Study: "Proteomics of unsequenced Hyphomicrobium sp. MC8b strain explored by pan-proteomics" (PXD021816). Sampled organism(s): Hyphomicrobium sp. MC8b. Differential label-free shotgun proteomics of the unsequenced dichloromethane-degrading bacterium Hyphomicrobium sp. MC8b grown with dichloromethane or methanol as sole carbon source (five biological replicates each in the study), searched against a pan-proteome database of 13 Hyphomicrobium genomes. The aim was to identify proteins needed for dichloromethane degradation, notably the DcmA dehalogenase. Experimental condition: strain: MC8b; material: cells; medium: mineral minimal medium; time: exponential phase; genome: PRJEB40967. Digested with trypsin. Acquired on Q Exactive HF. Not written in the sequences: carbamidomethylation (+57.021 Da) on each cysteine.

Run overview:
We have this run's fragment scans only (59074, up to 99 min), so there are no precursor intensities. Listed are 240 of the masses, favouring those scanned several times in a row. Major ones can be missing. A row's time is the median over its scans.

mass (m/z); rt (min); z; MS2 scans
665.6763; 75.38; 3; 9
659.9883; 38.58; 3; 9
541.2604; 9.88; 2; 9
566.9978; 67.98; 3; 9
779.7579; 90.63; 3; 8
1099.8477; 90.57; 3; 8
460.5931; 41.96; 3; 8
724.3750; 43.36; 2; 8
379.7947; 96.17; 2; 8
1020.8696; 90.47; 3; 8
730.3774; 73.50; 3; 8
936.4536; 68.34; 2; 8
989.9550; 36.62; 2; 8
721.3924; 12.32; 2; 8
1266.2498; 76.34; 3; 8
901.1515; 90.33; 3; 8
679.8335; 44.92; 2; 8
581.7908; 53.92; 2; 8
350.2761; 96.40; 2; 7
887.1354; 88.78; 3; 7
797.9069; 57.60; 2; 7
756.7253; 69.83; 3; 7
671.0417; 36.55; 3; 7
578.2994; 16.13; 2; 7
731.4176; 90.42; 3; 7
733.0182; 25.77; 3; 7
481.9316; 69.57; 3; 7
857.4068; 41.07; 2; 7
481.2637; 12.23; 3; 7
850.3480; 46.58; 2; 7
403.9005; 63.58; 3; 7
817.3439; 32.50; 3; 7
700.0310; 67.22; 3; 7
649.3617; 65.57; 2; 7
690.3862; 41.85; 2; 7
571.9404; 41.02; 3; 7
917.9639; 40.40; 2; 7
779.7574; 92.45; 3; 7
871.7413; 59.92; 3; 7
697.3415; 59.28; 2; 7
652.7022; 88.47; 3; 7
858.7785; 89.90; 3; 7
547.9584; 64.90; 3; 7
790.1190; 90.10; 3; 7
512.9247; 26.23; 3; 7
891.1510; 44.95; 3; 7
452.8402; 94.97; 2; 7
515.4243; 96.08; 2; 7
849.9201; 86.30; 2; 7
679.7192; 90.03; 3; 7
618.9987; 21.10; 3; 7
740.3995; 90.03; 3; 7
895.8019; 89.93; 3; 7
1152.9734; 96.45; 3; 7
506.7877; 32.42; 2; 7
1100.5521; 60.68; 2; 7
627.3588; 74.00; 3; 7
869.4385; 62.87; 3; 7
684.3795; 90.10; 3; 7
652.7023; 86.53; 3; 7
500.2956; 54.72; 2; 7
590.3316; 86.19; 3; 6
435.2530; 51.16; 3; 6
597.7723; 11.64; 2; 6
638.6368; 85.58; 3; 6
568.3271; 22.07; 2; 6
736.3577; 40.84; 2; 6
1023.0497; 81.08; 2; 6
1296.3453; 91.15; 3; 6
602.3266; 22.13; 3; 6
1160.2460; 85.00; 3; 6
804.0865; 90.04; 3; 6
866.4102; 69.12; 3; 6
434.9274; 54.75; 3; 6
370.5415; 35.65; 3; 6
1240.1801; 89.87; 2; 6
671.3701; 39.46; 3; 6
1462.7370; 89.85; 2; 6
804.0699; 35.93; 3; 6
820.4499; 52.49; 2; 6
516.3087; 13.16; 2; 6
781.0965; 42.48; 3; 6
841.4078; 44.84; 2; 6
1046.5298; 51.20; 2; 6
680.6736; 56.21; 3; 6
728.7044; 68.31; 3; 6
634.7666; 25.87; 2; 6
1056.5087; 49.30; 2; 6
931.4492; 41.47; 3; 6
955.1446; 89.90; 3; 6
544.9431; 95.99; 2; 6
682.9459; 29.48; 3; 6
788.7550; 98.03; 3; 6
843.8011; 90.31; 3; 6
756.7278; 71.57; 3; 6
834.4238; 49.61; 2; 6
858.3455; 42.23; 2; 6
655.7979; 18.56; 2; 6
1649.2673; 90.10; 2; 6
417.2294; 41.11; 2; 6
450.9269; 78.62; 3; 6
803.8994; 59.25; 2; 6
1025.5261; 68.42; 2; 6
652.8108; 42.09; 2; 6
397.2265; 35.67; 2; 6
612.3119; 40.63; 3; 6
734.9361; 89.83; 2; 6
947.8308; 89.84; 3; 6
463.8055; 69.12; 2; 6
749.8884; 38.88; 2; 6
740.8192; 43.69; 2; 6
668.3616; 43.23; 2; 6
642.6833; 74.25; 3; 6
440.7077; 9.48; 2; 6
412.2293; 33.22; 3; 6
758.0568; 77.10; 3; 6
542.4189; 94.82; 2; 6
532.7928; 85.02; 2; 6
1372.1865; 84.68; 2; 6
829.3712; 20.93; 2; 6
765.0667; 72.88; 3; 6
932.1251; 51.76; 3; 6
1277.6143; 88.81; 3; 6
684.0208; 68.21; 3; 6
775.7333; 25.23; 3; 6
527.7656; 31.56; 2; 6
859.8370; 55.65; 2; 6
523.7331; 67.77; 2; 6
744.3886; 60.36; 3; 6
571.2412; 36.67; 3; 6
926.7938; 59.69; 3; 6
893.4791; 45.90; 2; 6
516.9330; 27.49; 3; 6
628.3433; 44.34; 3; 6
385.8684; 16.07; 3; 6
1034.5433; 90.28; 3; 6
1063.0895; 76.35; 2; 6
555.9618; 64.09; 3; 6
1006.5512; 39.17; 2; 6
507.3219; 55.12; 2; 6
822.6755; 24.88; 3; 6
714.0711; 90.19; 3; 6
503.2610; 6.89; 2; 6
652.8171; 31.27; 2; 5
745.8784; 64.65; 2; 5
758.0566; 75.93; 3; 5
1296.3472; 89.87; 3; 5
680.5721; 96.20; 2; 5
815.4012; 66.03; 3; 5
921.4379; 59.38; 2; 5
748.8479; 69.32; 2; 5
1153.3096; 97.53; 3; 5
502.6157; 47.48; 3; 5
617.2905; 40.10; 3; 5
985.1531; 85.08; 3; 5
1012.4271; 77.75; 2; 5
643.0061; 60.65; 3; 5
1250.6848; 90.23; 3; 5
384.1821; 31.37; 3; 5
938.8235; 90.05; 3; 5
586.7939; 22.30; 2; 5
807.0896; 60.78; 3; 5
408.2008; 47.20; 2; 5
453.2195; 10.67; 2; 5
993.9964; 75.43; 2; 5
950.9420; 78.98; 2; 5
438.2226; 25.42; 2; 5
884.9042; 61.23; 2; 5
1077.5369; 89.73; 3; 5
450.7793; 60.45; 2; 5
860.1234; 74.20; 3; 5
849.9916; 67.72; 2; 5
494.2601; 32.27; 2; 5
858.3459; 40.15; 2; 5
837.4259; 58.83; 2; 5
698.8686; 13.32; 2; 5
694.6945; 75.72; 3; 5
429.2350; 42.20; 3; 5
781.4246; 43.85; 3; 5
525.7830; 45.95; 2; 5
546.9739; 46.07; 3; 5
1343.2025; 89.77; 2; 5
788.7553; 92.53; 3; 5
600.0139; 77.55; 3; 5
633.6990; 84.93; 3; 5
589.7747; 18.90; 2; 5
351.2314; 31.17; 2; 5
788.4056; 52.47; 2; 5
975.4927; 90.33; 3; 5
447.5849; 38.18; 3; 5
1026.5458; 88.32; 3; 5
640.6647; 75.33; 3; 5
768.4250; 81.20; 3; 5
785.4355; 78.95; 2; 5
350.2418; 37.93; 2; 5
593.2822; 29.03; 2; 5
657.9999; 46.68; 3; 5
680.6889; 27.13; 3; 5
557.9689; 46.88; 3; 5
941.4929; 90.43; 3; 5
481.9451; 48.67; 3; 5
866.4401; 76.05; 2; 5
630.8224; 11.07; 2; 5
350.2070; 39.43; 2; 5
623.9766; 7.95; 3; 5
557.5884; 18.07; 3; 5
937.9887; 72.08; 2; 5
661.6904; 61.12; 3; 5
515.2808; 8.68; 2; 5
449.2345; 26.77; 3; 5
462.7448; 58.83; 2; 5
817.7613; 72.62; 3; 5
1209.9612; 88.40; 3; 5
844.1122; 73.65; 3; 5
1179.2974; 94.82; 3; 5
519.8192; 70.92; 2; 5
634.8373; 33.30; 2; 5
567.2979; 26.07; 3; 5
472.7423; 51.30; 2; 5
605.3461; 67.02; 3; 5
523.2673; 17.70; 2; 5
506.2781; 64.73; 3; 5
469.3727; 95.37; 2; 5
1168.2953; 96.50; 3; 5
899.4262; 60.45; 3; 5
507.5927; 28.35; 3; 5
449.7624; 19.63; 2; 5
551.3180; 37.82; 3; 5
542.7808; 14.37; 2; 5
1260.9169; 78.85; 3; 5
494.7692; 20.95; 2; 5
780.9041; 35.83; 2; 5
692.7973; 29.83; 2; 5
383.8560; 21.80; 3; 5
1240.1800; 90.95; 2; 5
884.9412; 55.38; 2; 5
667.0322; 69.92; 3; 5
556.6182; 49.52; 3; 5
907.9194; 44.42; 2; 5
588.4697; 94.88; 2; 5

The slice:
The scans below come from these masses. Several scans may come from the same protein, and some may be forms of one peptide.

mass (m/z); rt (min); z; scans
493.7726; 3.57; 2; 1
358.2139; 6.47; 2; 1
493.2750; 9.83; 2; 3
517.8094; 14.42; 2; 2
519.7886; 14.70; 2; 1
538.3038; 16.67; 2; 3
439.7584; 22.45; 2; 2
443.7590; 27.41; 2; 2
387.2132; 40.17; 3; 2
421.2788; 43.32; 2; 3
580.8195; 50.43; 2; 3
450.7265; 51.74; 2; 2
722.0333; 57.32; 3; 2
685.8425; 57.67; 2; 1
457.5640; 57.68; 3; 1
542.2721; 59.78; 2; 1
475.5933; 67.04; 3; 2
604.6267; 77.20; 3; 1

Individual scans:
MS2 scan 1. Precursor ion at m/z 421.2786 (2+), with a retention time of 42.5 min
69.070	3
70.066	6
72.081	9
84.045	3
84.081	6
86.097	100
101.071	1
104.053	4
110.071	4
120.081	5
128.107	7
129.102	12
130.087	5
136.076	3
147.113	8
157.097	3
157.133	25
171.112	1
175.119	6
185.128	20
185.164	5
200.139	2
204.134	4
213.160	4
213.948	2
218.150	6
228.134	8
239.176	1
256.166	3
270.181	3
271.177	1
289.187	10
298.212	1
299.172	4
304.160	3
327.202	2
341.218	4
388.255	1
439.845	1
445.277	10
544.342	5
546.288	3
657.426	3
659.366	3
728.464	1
Fragment assignments: 72.081 (V immonium), 84.081 (K-NH3 immonium), 86.097 (L/I immonium), 129.102 (y1-H2O+), 130.087 (y1-NH3+), 147.113 (y1+), 157.097 (internal VG), 157.133 (a2+), 171.112 (internal VA), 185.128 (b2+), 185.164 (internal LV-CO), 200.139 (y2-H2O+), 213.160 (internal LV), 218.150 (y2+), 228.134 (internal GVA), 256.166 (internal VGV), 270.181 (internal LVG), 271.177 (y3-H2O+), 289.187 (y3+), 298.212 (b3+), 299.172 (internal GVAA), 327.202 (internal VGVA), 341.218 (internal ALVG), 388.255 (y4+), 445.277 (y5+), 544.342 (y6+), 657.426 (y7+), 728.464 (y8+)
Peptide matches:
1) IALVGVAAK	0.99
Protein: Putative zinc binding domain-containing protein (SAMN04488557_2394, A0A1I7NJ39, Hyphomicrobium facile)

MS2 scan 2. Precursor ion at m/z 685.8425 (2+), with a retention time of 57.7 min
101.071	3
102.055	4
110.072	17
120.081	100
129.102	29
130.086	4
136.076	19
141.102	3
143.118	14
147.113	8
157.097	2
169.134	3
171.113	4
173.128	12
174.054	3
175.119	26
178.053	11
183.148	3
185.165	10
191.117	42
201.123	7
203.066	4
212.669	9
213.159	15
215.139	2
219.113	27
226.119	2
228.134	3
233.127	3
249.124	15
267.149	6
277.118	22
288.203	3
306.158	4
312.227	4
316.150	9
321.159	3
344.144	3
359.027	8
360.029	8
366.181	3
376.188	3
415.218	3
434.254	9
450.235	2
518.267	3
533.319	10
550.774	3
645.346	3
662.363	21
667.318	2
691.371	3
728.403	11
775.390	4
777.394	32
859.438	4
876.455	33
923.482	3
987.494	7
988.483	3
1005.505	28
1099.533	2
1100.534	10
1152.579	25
Fragment assignments: 102.055 (E immonium), 120.081 (F immonium), 175.119 (y1+), 191.117 (a2+), 219.113 (b2+), 249.124 (internal FE-CO), 277.118 (internal FE), 306.158 (y2+), 344.144 (internal EVD), 366.181 (b3+), 376.188 (internal FEV), 434.254 (y3+), 533.319 (y4+), 645.346 (y5-NH3+), 662.363 (y5+), 777.394 (y6+), 859.438 (y7-NH3+), 876.455 (y7+), 987.494 (y8-H2O+), 988.483 (y8-NH3+), 1005.505 (y8+), 1152.579 (y9+)
Peptide matches:
1) AFFEVDEVKMR	0.99
Protein: Phenylalanine--tRNA ligase alpha subunit (pheS, A0A1I7MU67, Hyphomicrobium facile)

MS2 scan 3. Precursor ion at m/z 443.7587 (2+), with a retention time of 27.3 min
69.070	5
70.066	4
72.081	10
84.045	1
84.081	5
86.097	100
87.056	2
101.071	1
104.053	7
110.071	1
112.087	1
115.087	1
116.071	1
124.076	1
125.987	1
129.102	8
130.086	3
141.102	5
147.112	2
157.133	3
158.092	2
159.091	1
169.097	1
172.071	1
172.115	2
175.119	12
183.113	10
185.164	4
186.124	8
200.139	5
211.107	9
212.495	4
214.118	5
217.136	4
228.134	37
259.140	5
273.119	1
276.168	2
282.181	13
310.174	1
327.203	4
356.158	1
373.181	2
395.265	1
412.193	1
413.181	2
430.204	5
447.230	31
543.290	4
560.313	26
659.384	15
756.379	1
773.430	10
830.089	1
Fragment assignments: 72.081 (V immonium), 86.097 (L/I immonium), 87.056 (N immonium), 112.087 (R-NH3 immonium), 158.092 (y1-NH3+), 172.071 (internal GN), 175.119 (y1+), 186.124 (internal NV-CO), 200.139 (a2+), 211.107 (b2-NH3+), 214.118 (internal NV), 228.134 (b2+), 259.140 (y2-NH3+), 273.119 (internal GNT), 276.168 (y2+), 310.174 (b3-NH3+), 327.203 (b3+), 373.181 (y3-NH3+), 430.204 (y4-NH3+), 447.230 (y4+), 543.290 (y5-NH3+), 560.313 (y5+), 659.384 (y6+), 773.430 (y7+)
Peptide matches:
1) INVIGNTR	0.99
Protein: Outer membrane protein assembly factor BamA (bamA, N0B5K9, Hyphomicrobium denitrificans)

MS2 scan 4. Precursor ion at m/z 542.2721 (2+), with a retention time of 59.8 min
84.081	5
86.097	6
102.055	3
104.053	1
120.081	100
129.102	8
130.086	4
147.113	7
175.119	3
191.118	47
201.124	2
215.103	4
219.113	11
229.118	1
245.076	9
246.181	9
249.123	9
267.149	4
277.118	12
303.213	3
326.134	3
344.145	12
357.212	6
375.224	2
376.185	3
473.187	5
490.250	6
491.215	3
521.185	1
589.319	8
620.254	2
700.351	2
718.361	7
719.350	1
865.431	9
Relative to scan 2, the neutral mass is about 287.14 Da lighter. Recurring here: that scan's b2+. Moved by the same mass: scan 2's y3+ to 147.113 (y1+ here), y4+ to 246.181 (y2+ here), y5+ to 375.224 (y3+ here), y6+ to 490.250 (y4+ here), y7+ to 589.319 (y5+ here).
Fragment assignments: 84.081 (K-NH3 immonium), 102.055 (E immonium), 120.081 (F immonium), 129.102 (y1-H2O+), 130.086 (y1-NH3+), 147.113 (y1+), 191.118 (a2+), 201.124 (internal EV-CO), 215.103 (internal VD), 219.113 (b2+), 229.118 (internal EV), 245.076 (internal DE), 246.181 (y2+), 249.123 (internal FE-CO), 277.118 (internal FE), 326.134 (internal EVD-H2O), 344.145 (internal EVD), 357.212 (y3-H2O+), 375.224 (y3+), 376.185 (internal FEV), 473.187 (internal EVDE), 490.250 (y4+), 491.215 (internal FEVD), 589.319 (y5+), 700.351 (y6-H2O+), 718.361 (y6+), 865.431 (y7+)
Peptide matches:
1) AFFEVDEVK	0.99
Protein: Phenylalanine--tRNA ligase alpha subunit (pheS, A0A1I7MU67, Hyphomicrobium facile)

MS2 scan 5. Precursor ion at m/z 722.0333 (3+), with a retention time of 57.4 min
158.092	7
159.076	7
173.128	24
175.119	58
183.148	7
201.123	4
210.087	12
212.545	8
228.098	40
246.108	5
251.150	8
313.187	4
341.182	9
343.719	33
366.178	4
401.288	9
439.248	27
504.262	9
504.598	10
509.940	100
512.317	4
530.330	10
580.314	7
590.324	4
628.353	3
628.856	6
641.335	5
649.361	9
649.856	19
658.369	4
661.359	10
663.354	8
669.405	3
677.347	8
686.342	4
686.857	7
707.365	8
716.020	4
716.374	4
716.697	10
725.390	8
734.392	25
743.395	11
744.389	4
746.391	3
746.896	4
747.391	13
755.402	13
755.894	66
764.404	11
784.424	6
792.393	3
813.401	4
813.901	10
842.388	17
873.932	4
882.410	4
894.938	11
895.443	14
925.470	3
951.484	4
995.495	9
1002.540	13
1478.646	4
Fragment assignments: 158.092 (y1-NH3+), 159.076 (b2+), 173.128 (internal SI-CO), 175.119 (y1+), 201.123 (internal SI), 228.098 (b3-H2O+), 246.108 (b3+), 341.182 (b4-H2O+), 343.719 (y5++), 401.288 (y3+), 512.317 (y4-H2O+), 530.330 (y4+), 580.314 (y9++), 649.361 (y10-H2O++), 649.856 (y10-NH3++), 658.369 (y10++), 669.405 (y5-NH3+), 707.365 (y11-NH3++), 716.020 (precursor-H2O+++), 755.402 (y12-H2O++), 755.894 (y12-NH3++), 764.404 (y12++), 784.424 (y6-NH3+), 813.401 (y13-NH3++), 882.410 (b15++), 894.938 (y14-NH3++), 895.443 (y14-NH3++ isotope), 951.484 (y15-NH3++), 995.495 (b17++), 1478.646 (b13+)
Peptide matches:
1) GTSIYDPDRMNLDRELIR	0.99
Protein: Outer membrane protein assembly factor BamA (bamA, N0B5K9, Hyphomicrobium denitrificans)

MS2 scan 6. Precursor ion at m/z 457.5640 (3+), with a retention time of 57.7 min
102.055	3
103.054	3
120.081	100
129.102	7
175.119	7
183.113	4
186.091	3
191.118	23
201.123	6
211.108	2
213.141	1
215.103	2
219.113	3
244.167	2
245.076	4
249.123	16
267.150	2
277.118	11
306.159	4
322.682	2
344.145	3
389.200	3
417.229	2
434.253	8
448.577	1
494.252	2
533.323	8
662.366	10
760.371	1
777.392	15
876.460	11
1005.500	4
Same neutral mass as scan 2, in a different charge state and at about the same time. Shared peaks include scan 2's y1+, y2+, y3+, y4+, y5+, y6+, y7+ and y8+.
Fragment assignments: 102.055 (E immonium), 120.081 (F immonium), 175.119 (y1+), 191.118 (a2+), 215.103 (internal VD), 219.113 (b2+), 245.076 (internal DE), 249.123 (internal FE-CO), 277.118 (internal FE), 306.159 (y2+), 322.682 (y5-H2O++), 344.145 (internal EVD), 389.200 (y6++), 417.229 (y3-NH3+), 434.253 (y3+), 494.252 (y8-H2O++), 533.323 (y4+), 662.366 (y5+), 760.371 (y6-NH3+), 777.392 (y6+), 876.460 (y7+), 1005.500 (y8+)
Peptide matches:
1) AFFEVDEVKMR	0.99
Protein: Phenylalanine--tRNA ligase alpha subunit (pheS, A0A1I7MU67, Hyphomicrobium facile)

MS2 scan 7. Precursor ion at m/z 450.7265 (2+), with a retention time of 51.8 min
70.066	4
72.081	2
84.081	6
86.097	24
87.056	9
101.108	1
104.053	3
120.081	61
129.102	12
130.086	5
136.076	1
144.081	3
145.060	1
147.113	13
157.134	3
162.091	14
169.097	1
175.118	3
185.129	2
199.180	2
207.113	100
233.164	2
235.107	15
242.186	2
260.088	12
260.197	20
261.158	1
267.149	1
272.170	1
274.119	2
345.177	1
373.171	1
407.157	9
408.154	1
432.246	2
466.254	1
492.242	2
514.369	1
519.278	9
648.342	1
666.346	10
Fragment assignments: 84.081 (K-NH3 immonium), 86.097 (L/I immonium), 101.108 (K immonium), 120.081 (F immonium), 129.102 (y1-H2O+), 130.086 (y1-NH3+), 145.060 (internal SG), 147.113 (y1+), 207.113 (a2+), 235.107 (b2+), 242.186 (y2-H2O+), 260.088 (internal SGD), 260.197 (y2+), 373.171 (internal SGDL), 407.157 (internal FSGD), 432.246 (y4+), 519.278 (y5+), 666.346 (y6+)
Peptide matches:
1) SFFSGDLK	0.98
Protein: Phenylalanine--tRNA ligase alpha subunit (pheS, A0A1I7MU67, Hyphomicrobium facile)

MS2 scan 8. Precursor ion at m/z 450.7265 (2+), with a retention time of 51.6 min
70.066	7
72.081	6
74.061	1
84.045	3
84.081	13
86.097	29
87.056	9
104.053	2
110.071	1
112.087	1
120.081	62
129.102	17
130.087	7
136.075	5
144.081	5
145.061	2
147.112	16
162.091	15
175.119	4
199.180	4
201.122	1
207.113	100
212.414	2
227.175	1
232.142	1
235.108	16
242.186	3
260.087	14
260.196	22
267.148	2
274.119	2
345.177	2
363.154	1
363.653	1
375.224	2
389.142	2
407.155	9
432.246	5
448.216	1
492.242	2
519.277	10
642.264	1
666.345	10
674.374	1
The same precursor as scan 7 and at about the same time. Recurring here: that scan's b2+, y1+, y2+, y4+, y5+ and y6+.
Fragment assignments: 84.081 (K-NH3 immonium), 86.097 (L/I immonium), 120.081 (F immonium), 129.102 (y1-H2O+), 130.087 (y1-NH3+), 145.061 (internal SG), 147.112 (y1+), 207.113 (a2+), 235.108 (b2+), 242.186 (y2-H2O+), 260.087 (internal SGD), 260.196 (y2+), 375.224 (y3+), 407.155 (internal FSGD), 432.246 (y4+), 519.277 (y5+), 666.345 (y6+)
Peptide matches:
1) SFFSGDLK	0.99
Protein: Phenylalanine--tRNA ligase alpha subunit (pheS, A0A1I7MU67, Hyphomicrobium facile)

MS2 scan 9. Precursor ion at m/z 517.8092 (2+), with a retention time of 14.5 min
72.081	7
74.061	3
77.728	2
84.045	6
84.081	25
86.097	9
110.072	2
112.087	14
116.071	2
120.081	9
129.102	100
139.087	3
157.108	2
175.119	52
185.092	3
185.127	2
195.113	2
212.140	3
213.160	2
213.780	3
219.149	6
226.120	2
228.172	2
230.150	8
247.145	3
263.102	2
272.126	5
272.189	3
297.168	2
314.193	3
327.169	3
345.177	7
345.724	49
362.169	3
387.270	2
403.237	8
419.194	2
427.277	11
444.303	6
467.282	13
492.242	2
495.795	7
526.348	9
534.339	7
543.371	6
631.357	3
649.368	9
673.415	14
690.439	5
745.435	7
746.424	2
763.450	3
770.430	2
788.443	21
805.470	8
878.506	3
Fragment assignments: 72.081 (V immonium), 74.061 (a1+), 84.081 (K-NH3 immonium), 86.097 (L/I immonium), 112.087 (R-NH3 immonium), 120.081 (F immonium), 157.108 (y1-H2O+), 175.119 (y1+), 212.140 (b2-H2O+), 213.160 (internal VI), 219.149 (internal FV-CO), 230.150 (b2+), 247.145 (internal FV), 263.102 (internal DF), 272.189 (y4++), 314.193 (y2-NH3+), 327.169 (b3-H2O+), 345.177 (b3+), 345.724 (y5++), 362.169 (internal DFV), 403.237 (y6++), 427.277 (y3-NH3+), 444.303 (y3+), 467.282 (y7++), 492.242 (b4+), 526.348 (y4-NH3+), 543.371 (y4+), 673.415 (y5-NH3+), 690.439 (y5+), 788.443 (y6-NH3+), 805.470 (y6+)
Peptide matches:
1) TKDFVIRR	0.99
Protein: Outer membrane protein assembly factor BamA (bamA, N0B5K9, Hyphomicrobium denitrificans)

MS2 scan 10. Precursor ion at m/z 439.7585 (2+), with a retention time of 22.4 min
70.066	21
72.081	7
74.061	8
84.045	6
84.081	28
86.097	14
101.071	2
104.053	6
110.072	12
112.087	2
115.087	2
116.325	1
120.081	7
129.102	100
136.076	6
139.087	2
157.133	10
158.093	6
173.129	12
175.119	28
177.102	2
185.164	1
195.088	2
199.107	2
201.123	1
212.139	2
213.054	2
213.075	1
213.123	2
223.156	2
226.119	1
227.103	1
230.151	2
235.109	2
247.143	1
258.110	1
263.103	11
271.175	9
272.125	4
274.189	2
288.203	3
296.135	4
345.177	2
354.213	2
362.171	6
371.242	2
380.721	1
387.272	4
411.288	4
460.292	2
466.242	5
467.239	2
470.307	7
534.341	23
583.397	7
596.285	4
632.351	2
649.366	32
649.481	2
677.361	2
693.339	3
Against scan 9, the neutral mass is about 156.10 Da lighter. Shared peaks include scan 9's b2+, b3+ and y1+. Shifted by that mass: scan 9's y3+ to 288.203 (y2+ here), y4+ to 387.272 (y3+ here), y5+ to 534.341 (y4+ here), y6+ to 649.366 (y5+ here).
Fragment assignments: 72.081 (V immonium), 74.061 (a1+), 84.081 (K-NH3 immonium), 86.097 (L/I immonium), 112.087 (R-NH3 immonium), 120.081 (F immonium), 158.093 (y1-NH3+), 175.119 (y1+), 212.139 (b2-H2O+), 213.123 (b2-NH3+), 230.151 (b2+), 271.175 (y2-NH3+), 288.203 (y2+), 345.177 (b3+), 362.171 (internal DFV), 380.721 (y6-NH3++), 387.272 (y3+), 534.341 (y4+), 649.366 (y5+)
Peptide matches:
1) TKDFVIR	0.98
Protein: Outer membrane protein assembly factor BamA (bamA, N0B5K9, Hyphomicrobium denitrificans)

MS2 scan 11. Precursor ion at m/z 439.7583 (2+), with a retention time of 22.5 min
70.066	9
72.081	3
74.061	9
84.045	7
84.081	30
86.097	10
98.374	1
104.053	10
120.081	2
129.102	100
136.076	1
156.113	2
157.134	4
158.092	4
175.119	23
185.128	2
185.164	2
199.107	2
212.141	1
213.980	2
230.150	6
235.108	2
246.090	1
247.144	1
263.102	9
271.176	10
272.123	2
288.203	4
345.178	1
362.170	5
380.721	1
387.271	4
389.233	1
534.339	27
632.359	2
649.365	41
Same precursor as scan 10 and at about the same time. The peaks in common include that scan's b2+, b3+, y1+, y2+, y3+, y4+ and y5+.
Fragment assignments: 72.081 (V immonium), 74.061 (a1+), 84.081 (K-NH3 immonium), 86.097 (L/I immonium), 120.081 (F immonium), 158.092 (y1-NH3+), 175.119 (y1+), 212.141 (b2-H2O+), 230.150 (b2+), 235.108 (internal DF-CO), 247.144 (internal FV), 263.102 (internal DF), 271.176 (y2-NH3+), 288.203 (y2+), 345.178 (b3+), 362.170 (internal DFV), 380.721 (y6-NH3++), 387.271 (y3+), 389.233 (y6++), 534.339 (y4+), 649.365 (y5+)
Peptide matches:
1) TKDFVIR	0.99
Protein: Outer membrane protein assembly factor BamA (bamA, N0B5K9, Hyphomicrobium denitrificans)

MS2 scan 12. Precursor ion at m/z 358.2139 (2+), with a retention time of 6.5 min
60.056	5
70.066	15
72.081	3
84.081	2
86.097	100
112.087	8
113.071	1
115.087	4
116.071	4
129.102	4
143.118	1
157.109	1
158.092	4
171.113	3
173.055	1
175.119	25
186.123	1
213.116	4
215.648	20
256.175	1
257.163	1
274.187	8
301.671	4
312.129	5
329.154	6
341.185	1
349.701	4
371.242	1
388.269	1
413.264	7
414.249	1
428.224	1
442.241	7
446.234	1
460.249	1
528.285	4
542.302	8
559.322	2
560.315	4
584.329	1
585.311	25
Fragment assignments: 72.081 (V immonium), 84.081 (K-NH3 immonium), 112.087 (R-NH3 immonium), 157.109 (y1-H2O+), 158.092 (y1-NH3+), 175.119 (y1+), 256.175 (y2-H2O+), 257.163 (b3+), 274.187 (y2+), 349.701 (precursor-NH3++), 414.249 (a5+), 442.241 (b5+)
Peptide matches:
1) KAGGQVR	0.30
2) other	0.70
Protein: Outer membrane protein assembly factor BamA (bamA, N0B5K9, Hyphomicrobium denitrificans), if the peptide is right

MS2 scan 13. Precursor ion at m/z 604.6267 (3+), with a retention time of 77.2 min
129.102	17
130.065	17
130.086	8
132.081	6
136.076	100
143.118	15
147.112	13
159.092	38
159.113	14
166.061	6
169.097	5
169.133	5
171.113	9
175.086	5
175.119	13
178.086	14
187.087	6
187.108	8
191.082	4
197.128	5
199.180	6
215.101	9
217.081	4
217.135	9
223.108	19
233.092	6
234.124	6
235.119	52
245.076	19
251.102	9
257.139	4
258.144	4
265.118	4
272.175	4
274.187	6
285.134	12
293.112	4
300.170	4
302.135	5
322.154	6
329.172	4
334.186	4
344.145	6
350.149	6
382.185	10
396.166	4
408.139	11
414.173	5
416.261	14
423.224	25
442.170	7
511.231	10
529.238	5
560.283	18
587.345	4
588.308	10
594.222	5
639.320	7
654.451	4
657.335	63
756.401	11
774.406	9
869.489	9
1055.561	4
Fragment assignments: 129.102 (y1-H2O+), 130.086 (y1-NH3+), 136.076 (Y immonium), 147.112 (y1+), 159.092 (W immonium), 159.113 (internal SV-CO), 169.097 (internal SV-H2O), 169.133 (internal VP-CO), 187.108 (internal SV), 197.128 (internal VP), 215.101 (internal VD), 217.081 (internal DE-CO), 223.108 (a2+), 233.092 (b2-H2O+), 235.119 (internal PH), 245.076 (internal DE), 251.102 (b2+), 257.139 (internal HF-CO), 258.144 (y2-H2O+), 265.118 (internal EY-CO), 272.175 (internal WL-CO), 285.134 (internal HF), 293.112 (internal EY), 300.170 (internal WL), 302.135 (internal SVD), 322.154 (internal YW-CO), 329.172 (y5++), 334.186 (internal VPH), 344.145 (internal VDE), 350.149 (internal YW), 382.185 (internal PHF), 396.166 (internal HFE-H2O), 408.139 (internal DEY), 414.173 (internal HFE), 423.224 (y3+), 511.231 (internal PHFE), 560.283 (y4+), 594.222 (internal DEYW), 639.320 (y5-H2O+), 657.335 (y5+), 756.401 (y6+), 869.489 (y7+), 1055.561 (y8+)
Peptide matches:
1) YSVDEYWLVPHFEK	0.99

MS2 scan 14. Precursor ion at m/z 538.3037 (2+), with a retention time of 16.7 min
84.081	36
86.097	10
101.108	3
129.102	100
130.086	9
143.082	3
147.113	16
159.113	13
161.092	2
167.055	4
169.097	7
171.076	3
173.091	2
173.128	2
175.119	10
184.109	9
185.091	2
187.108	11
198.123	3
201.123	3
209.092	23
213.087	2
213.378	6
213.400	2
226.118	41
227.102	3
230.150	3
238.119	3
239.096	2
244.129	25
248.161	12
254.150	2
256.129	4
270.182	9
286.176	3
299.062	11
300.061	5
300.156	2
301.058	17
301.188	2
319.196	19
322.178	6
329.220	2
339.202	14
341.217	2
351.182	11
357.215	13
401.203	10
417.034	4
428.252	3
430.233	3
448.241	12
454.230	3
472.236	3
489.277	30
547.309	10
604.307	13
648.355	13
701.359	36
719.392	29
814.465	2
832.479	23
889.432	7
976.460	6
Fragment assignments: 84.081 (K-NH3 immonium), 86.097 (L/I immonium), 101.108 (K immonium), 129.102 (y1-H2O+), 130.086 (y1-NH3+), 147.113 (y1+), 226.118 (b2-H2O+), 227.102 (b2-NH3+), 230.150 (y2-H2O+), 244.129 (b2+), 248.161 (y2+), 286.176 (internal LAT), 300.156 (internal VEA), 301.188 (y3-H2O+), 319.196 (y3+), 329.220 (a3+), 339.202 (b3-H2O+), 357.215 (b3+), 401.203 (internal ATVE), 428.252 (b4+), 430.233 (y4-H2O+), 448.241 (y4+), 547.309 (y5+), 648.355 (y6+), 719.392 (y7+), 814.465 (y8-H2O+), 832.479 (y8+)
Peptide matches:
1) DKLATVEATK	0.99

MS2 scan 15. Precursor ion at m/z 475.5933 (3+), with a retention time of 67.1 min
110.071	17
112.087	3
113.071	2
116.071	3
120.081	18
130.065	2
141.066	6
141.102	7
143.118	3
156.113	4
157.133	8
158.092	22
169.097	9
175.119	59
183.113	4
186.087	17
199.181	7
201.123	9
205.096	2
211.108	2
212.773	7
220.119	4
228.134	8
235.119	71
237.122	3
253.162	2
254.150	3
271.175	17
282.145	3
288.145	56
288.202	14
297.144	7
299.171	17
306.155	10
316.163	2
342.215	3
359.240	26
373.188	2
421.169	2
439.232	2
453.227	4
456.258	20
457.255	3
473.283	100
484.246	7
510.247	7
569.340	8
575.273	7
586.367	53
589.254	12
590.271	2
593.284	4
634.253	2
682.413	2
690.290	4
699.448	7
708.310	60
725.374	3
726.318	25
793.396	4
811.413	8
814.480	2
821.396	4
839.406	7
Fragment assignments: 110.071 (H immonium), 112.087 (R-NH3 immonium), 120.081 (F immonium), 141.102 (internal PA-CO), 158.092 (y1-NH3+), 169.097 (internal PA), 175.119 (y1+), 186.087 (internal NA), 205.096 (internal FG), 228.134 (internal LN), 235.119 (b2+), 271.175 (y2-NH3+), 288.145 (b3-H2O+), 288.202 (y2+), 297.144 (b6-H2O++), 299.171 (internal LNA), 306.155 (b3+), 316.163 (internal PAF), 342.215 (y3-NH3+), 359.240 (y3+), 373.188 (internal PAFG), 421.169 (internal FGTD), 453.227 (b4+), 456.258 (y4-NH3+), 473.283 (y4+), 510.247 (b5+), 569.340 (y5-NH3+), 586.367 (y5+), 593.284 (b6-H2O+), 682.413 (y6-NH3+), 699.448 (y6+), 708.310 (b7-H2O+), 726.318 (b7+), 811.413 (a8+), 814.480 (y7+), 821.396 (b8-H2O+), 839.406 (b8+)
Peptide matches:
1) HPAFGTDLLNAIR	0.99
Protein: Trimethylamine monooxygenase (SAMN04488557_2770, A0A1I7NQC2, Hyphomicrobium facile)

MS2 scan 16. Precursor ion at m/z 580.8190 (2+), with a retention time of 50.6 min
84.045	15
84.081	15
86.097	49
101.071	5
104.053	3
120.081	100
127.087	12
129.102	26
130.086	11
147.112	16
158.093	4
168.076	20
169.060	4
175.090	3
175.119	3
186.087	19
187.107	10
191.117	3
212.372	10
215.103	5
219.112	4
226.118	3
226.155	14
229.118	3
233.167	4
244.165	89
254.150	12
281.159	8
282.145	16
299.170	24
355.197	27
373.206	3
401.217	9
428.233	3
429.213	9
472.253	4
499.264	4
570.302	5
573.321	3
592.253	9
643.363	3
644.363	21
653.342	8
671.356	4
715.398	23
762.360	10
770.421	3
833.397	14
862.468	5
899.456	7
Fragment assignments: no ion series assigned
Peptide matches: no peptide assigned

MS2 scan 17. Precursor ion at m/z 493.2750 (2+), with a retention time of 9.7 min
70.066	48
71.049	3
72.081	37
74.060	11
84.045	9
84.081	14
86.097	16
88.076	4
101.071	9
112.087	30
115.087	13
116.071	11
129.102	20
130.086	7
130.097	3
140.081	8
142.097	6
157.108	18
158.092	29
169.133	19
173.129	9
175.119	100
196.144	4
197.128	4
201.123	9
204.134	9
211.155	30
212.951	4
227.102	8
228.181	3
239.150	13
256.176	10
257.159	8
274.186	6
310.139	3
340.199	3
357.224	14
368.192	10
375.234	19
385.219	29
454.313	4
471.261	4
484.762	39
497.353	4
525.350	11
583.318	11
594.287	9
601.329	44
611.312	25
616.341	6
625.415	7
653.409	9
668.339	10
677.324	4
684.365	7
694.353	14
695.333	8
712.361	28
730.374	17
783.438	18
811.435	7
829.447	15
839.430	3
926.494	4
Fragment assignments: 70.066 (P immonium), 72.081 (V immonium), 74.060 (T immonium), 84.045 (E-H2O immonium), 112.087 (R-NH3 immonium), 157.108 (y1-H2O+), 158.092 (y1-NH3+), 173.129 (internal TV-CO), 175.119 (y1+), 201.123 (internal TV), 227.102 (internal EP), 228.181 (a2+), 239.150 (b2-NH3+), 256.176 (b2+), 257.159 (y2-NH3+), 274.186 (y2+), 357.224 (a3+), 368.192 (b3-NH3+), 375.234 (y3+), 385.219 (b3+), 484.762 (precursor-NH3++), 583.318 (y5-H2O+), 594.287 (b5-NH3+), 601.329 (y5+), 611.312 (b5+), 684.365 (a6+), 694.353 (b6-H2O+), 695.333 (b6-NH3+), 712.361 (b6+), 730.374 (y6+), 783.438 (a7+), 811.435 (b7+), 829.447 (y7+)
Peptide matches:
1) RVEPETVR	0.99
Protein: Outer membrane protein assembly factor BamA (bamA, N0B5K9, Hyphomicrobium denitrificans)

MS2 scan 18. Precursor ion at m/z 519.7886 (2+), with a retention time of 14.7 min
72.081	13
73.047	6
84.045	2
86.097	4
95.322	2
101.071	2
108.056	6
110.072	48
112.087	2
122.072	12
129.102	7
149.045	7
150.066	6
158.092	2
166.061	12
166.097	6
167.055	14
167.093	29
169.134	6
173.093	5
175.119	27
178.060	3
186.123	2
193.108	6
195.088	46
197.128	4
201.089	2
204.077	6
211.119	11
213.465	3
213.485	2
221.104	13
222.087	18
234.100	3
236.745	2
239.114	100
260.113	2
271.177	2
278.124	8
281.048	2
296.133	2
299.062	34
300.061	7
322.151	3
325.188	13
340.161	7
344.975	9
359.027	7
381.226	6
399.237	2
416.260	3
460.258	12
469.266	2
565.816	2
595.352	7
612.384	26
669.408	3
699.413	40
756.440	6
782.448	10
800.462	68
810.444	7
Fragment assignments: 72.081 (V immonium), 84.045 (Q-NH3 immonium), 86.097 (L/I immonium), 101.071 (Q immonium), 110.072 (H immonium), 112.087 (R-NH3 immonium), 158.092 (y1-NH3+), 169.134 (internal PV-CO), 175.119 (y1+), 197.128 (internal PV), 211.119 (a2+), 221.104 (b2-H2O+), 239.114 (b2+), 271.177 (y2-NH3+), 322.151 (b3-H2O+), 325.188 (internal PVQ), 340.161 (b3+), 399.237 (y3-NH3+), 416.260 (y3+), 460.258 (y8-H2O++), 469.266 (y8++), 595.352 (y5-NH3+), 612.384 (y5+), 699.413 (y6+), 782.448 (y7-H2O+), 800.462 (y7+)
Peptide matches:
1) THTSPVQIR	0.99
Protein: Phenylalanine--tRNA ligase alpha subunit (pheS, A0A1I7MU67, Hyphomicrobium facile)

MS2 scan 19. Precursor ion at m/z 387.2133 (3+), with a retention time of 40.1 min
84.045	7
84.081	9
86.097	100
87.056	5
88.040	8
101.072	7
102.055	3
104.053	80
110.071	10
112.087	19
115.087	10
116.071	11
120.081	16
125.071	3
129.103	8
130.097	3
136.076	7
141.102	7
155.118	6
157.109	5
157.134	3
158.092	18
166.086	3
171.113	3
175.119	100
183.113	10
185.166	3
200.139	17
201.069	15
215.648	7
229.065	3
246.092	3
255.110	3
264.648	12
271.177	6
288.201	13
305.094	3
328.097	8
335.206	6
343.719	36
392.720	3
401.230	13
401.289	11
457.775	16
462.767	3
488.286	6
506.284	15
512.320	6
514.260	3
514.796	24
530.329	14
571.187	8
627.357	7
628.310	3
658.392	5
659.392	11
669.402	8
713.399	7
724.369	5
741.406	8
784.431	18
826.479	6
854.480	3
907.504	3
Relative to scan 5, this peptide measures about 1004.46 Da lighter. Shared peaks include that scan's y1+, y3+, y4+ and y5++.
Fragment assignments: 84.045 (E-H2O immonium), 86.097 (L/I immonium), 87.056 (N immonium), 88.040 (D immonium), 102.055 (E immonium), 104.053 (M immonium), 112.087 (R-NH3 immonium), 157.109 (y1-H2O+), 158.092 (y1-NH3+), 175.119 (y1+), 229.065 (b2-NH3+), 246.092 (b2+), 271.177 (y2-NH3+), 288.201 (y2+), 335.206 (y5-NH3++), 343.719 (y5++), 392.720 (y6-NH3++), 401.230 (y6++), 401.289 (y3+), 457.775 (y7++), 506.284 (y8-NH3++), 512.320 (y4-H2O+), 514.260 (internal LDRE), 514.796 (y8++), 530.329 (y4+), 669.402 (y5-NH3+), 784.431 (y6-NH3+)
Peptide matches:
1) MNLDRELIR	0.99
Protein: Outer membrane protein assembly factor BamA (bamA, N0B5K9, Hyphomicrobium denitrificans)

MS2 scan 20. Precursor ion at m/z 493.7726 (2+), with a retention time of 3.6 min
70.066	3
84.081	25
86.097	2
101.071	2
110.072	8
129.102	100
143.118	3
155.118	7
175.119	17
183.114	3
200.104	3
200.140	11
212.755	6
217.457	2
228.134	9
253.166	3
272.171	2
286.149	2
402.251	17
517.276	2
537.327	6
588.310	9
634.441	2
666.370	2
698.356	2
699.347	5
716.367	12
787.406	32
Fragment assignments: 84.081 (K-NH3 immonium), 101.071 (Q immonium), 175.119 (y1+), 183.114 (b2-NH3+), 200.140 (b2+), 253.166 (b3-H2O+), 286.149 (y2-NH3+), 402.251 (y3+), 517.276 (y4+), 588.310 (y5+), 666.370 (b7-H2O+), 698.356 (y6-H2O+), 699.347 (y6-NH3+), 716.367 (y6+), 787.406 (y7+)
Peptide matches:
1) AKAQADVQR	0.98
Protein: Outer membrane protein assembly factor BamA (bamA, N0B5K9, Hyphomicrobium denitrificans)

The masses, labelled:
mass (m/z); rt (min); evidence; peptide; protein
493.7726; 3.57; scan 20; AKAQADVQR; bamA
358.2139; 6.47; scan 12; KAGGQVR (only a guess); bamA, if the peptide is right
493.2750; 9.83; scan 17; RVEPETVR; bamA
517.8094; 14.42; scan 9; TKDFVIRR; bamA
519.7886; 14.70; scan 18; THTSPVQIR; pheS
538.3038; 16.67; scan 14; DKLATVEATK; -
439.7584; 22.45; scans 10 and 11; TKDFVIR; bamA
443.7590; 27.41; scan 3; INVIGNTR; bamA
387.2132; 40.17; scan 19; MNLDRELIR; bamA
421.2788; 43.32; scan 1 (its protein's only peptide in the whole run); IALVGVAAK; Putative zinc binding domain-containing protein (A0A1I7NJ39) (rests on one peptide)
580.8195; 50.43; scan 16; unassigned; -
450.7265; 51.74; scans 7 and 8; SFFSGDLK; pheS
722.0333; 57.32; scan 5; GTSIYDPDRMNLDRELIR; bamA
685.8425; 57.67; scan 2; AFFEVDEVKMR; pheS
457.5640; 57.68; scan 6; AFFEVDEVKMR; pheS
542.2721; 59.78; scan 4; AFFEVDEVK; pheS
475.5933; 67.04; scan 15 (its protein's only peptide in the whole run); HPAFGTDLLNAIR; Trimethylamine monooxygenase (A0A1I7NQC2) (rests on one peptide)
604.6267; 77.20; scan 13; YSVDEYWLVPHFEK; -

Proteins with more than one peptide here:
- Scans 2, 4, 6, 7, 8 and 18: 4 peptides of Phenylalanine--tRNA ligase alpha subunit (pheS, A0A1I7MU67, Hyphomicrobium facile). These scans cover residues 178-186, 243-253 and 329-336 of its 357 residues.
- Scans 3, 5, 9, 10, 11, 17, 19 and 20: 7 peptides of Outer membrane protein assembly factor BamA (bamA, N0B5K9, Hyphomicrobium denitrificans). These scans cover residues 52-59, 141-149, 223-240 and 366-381 of its 801 residues. Scan 12 may belong here too.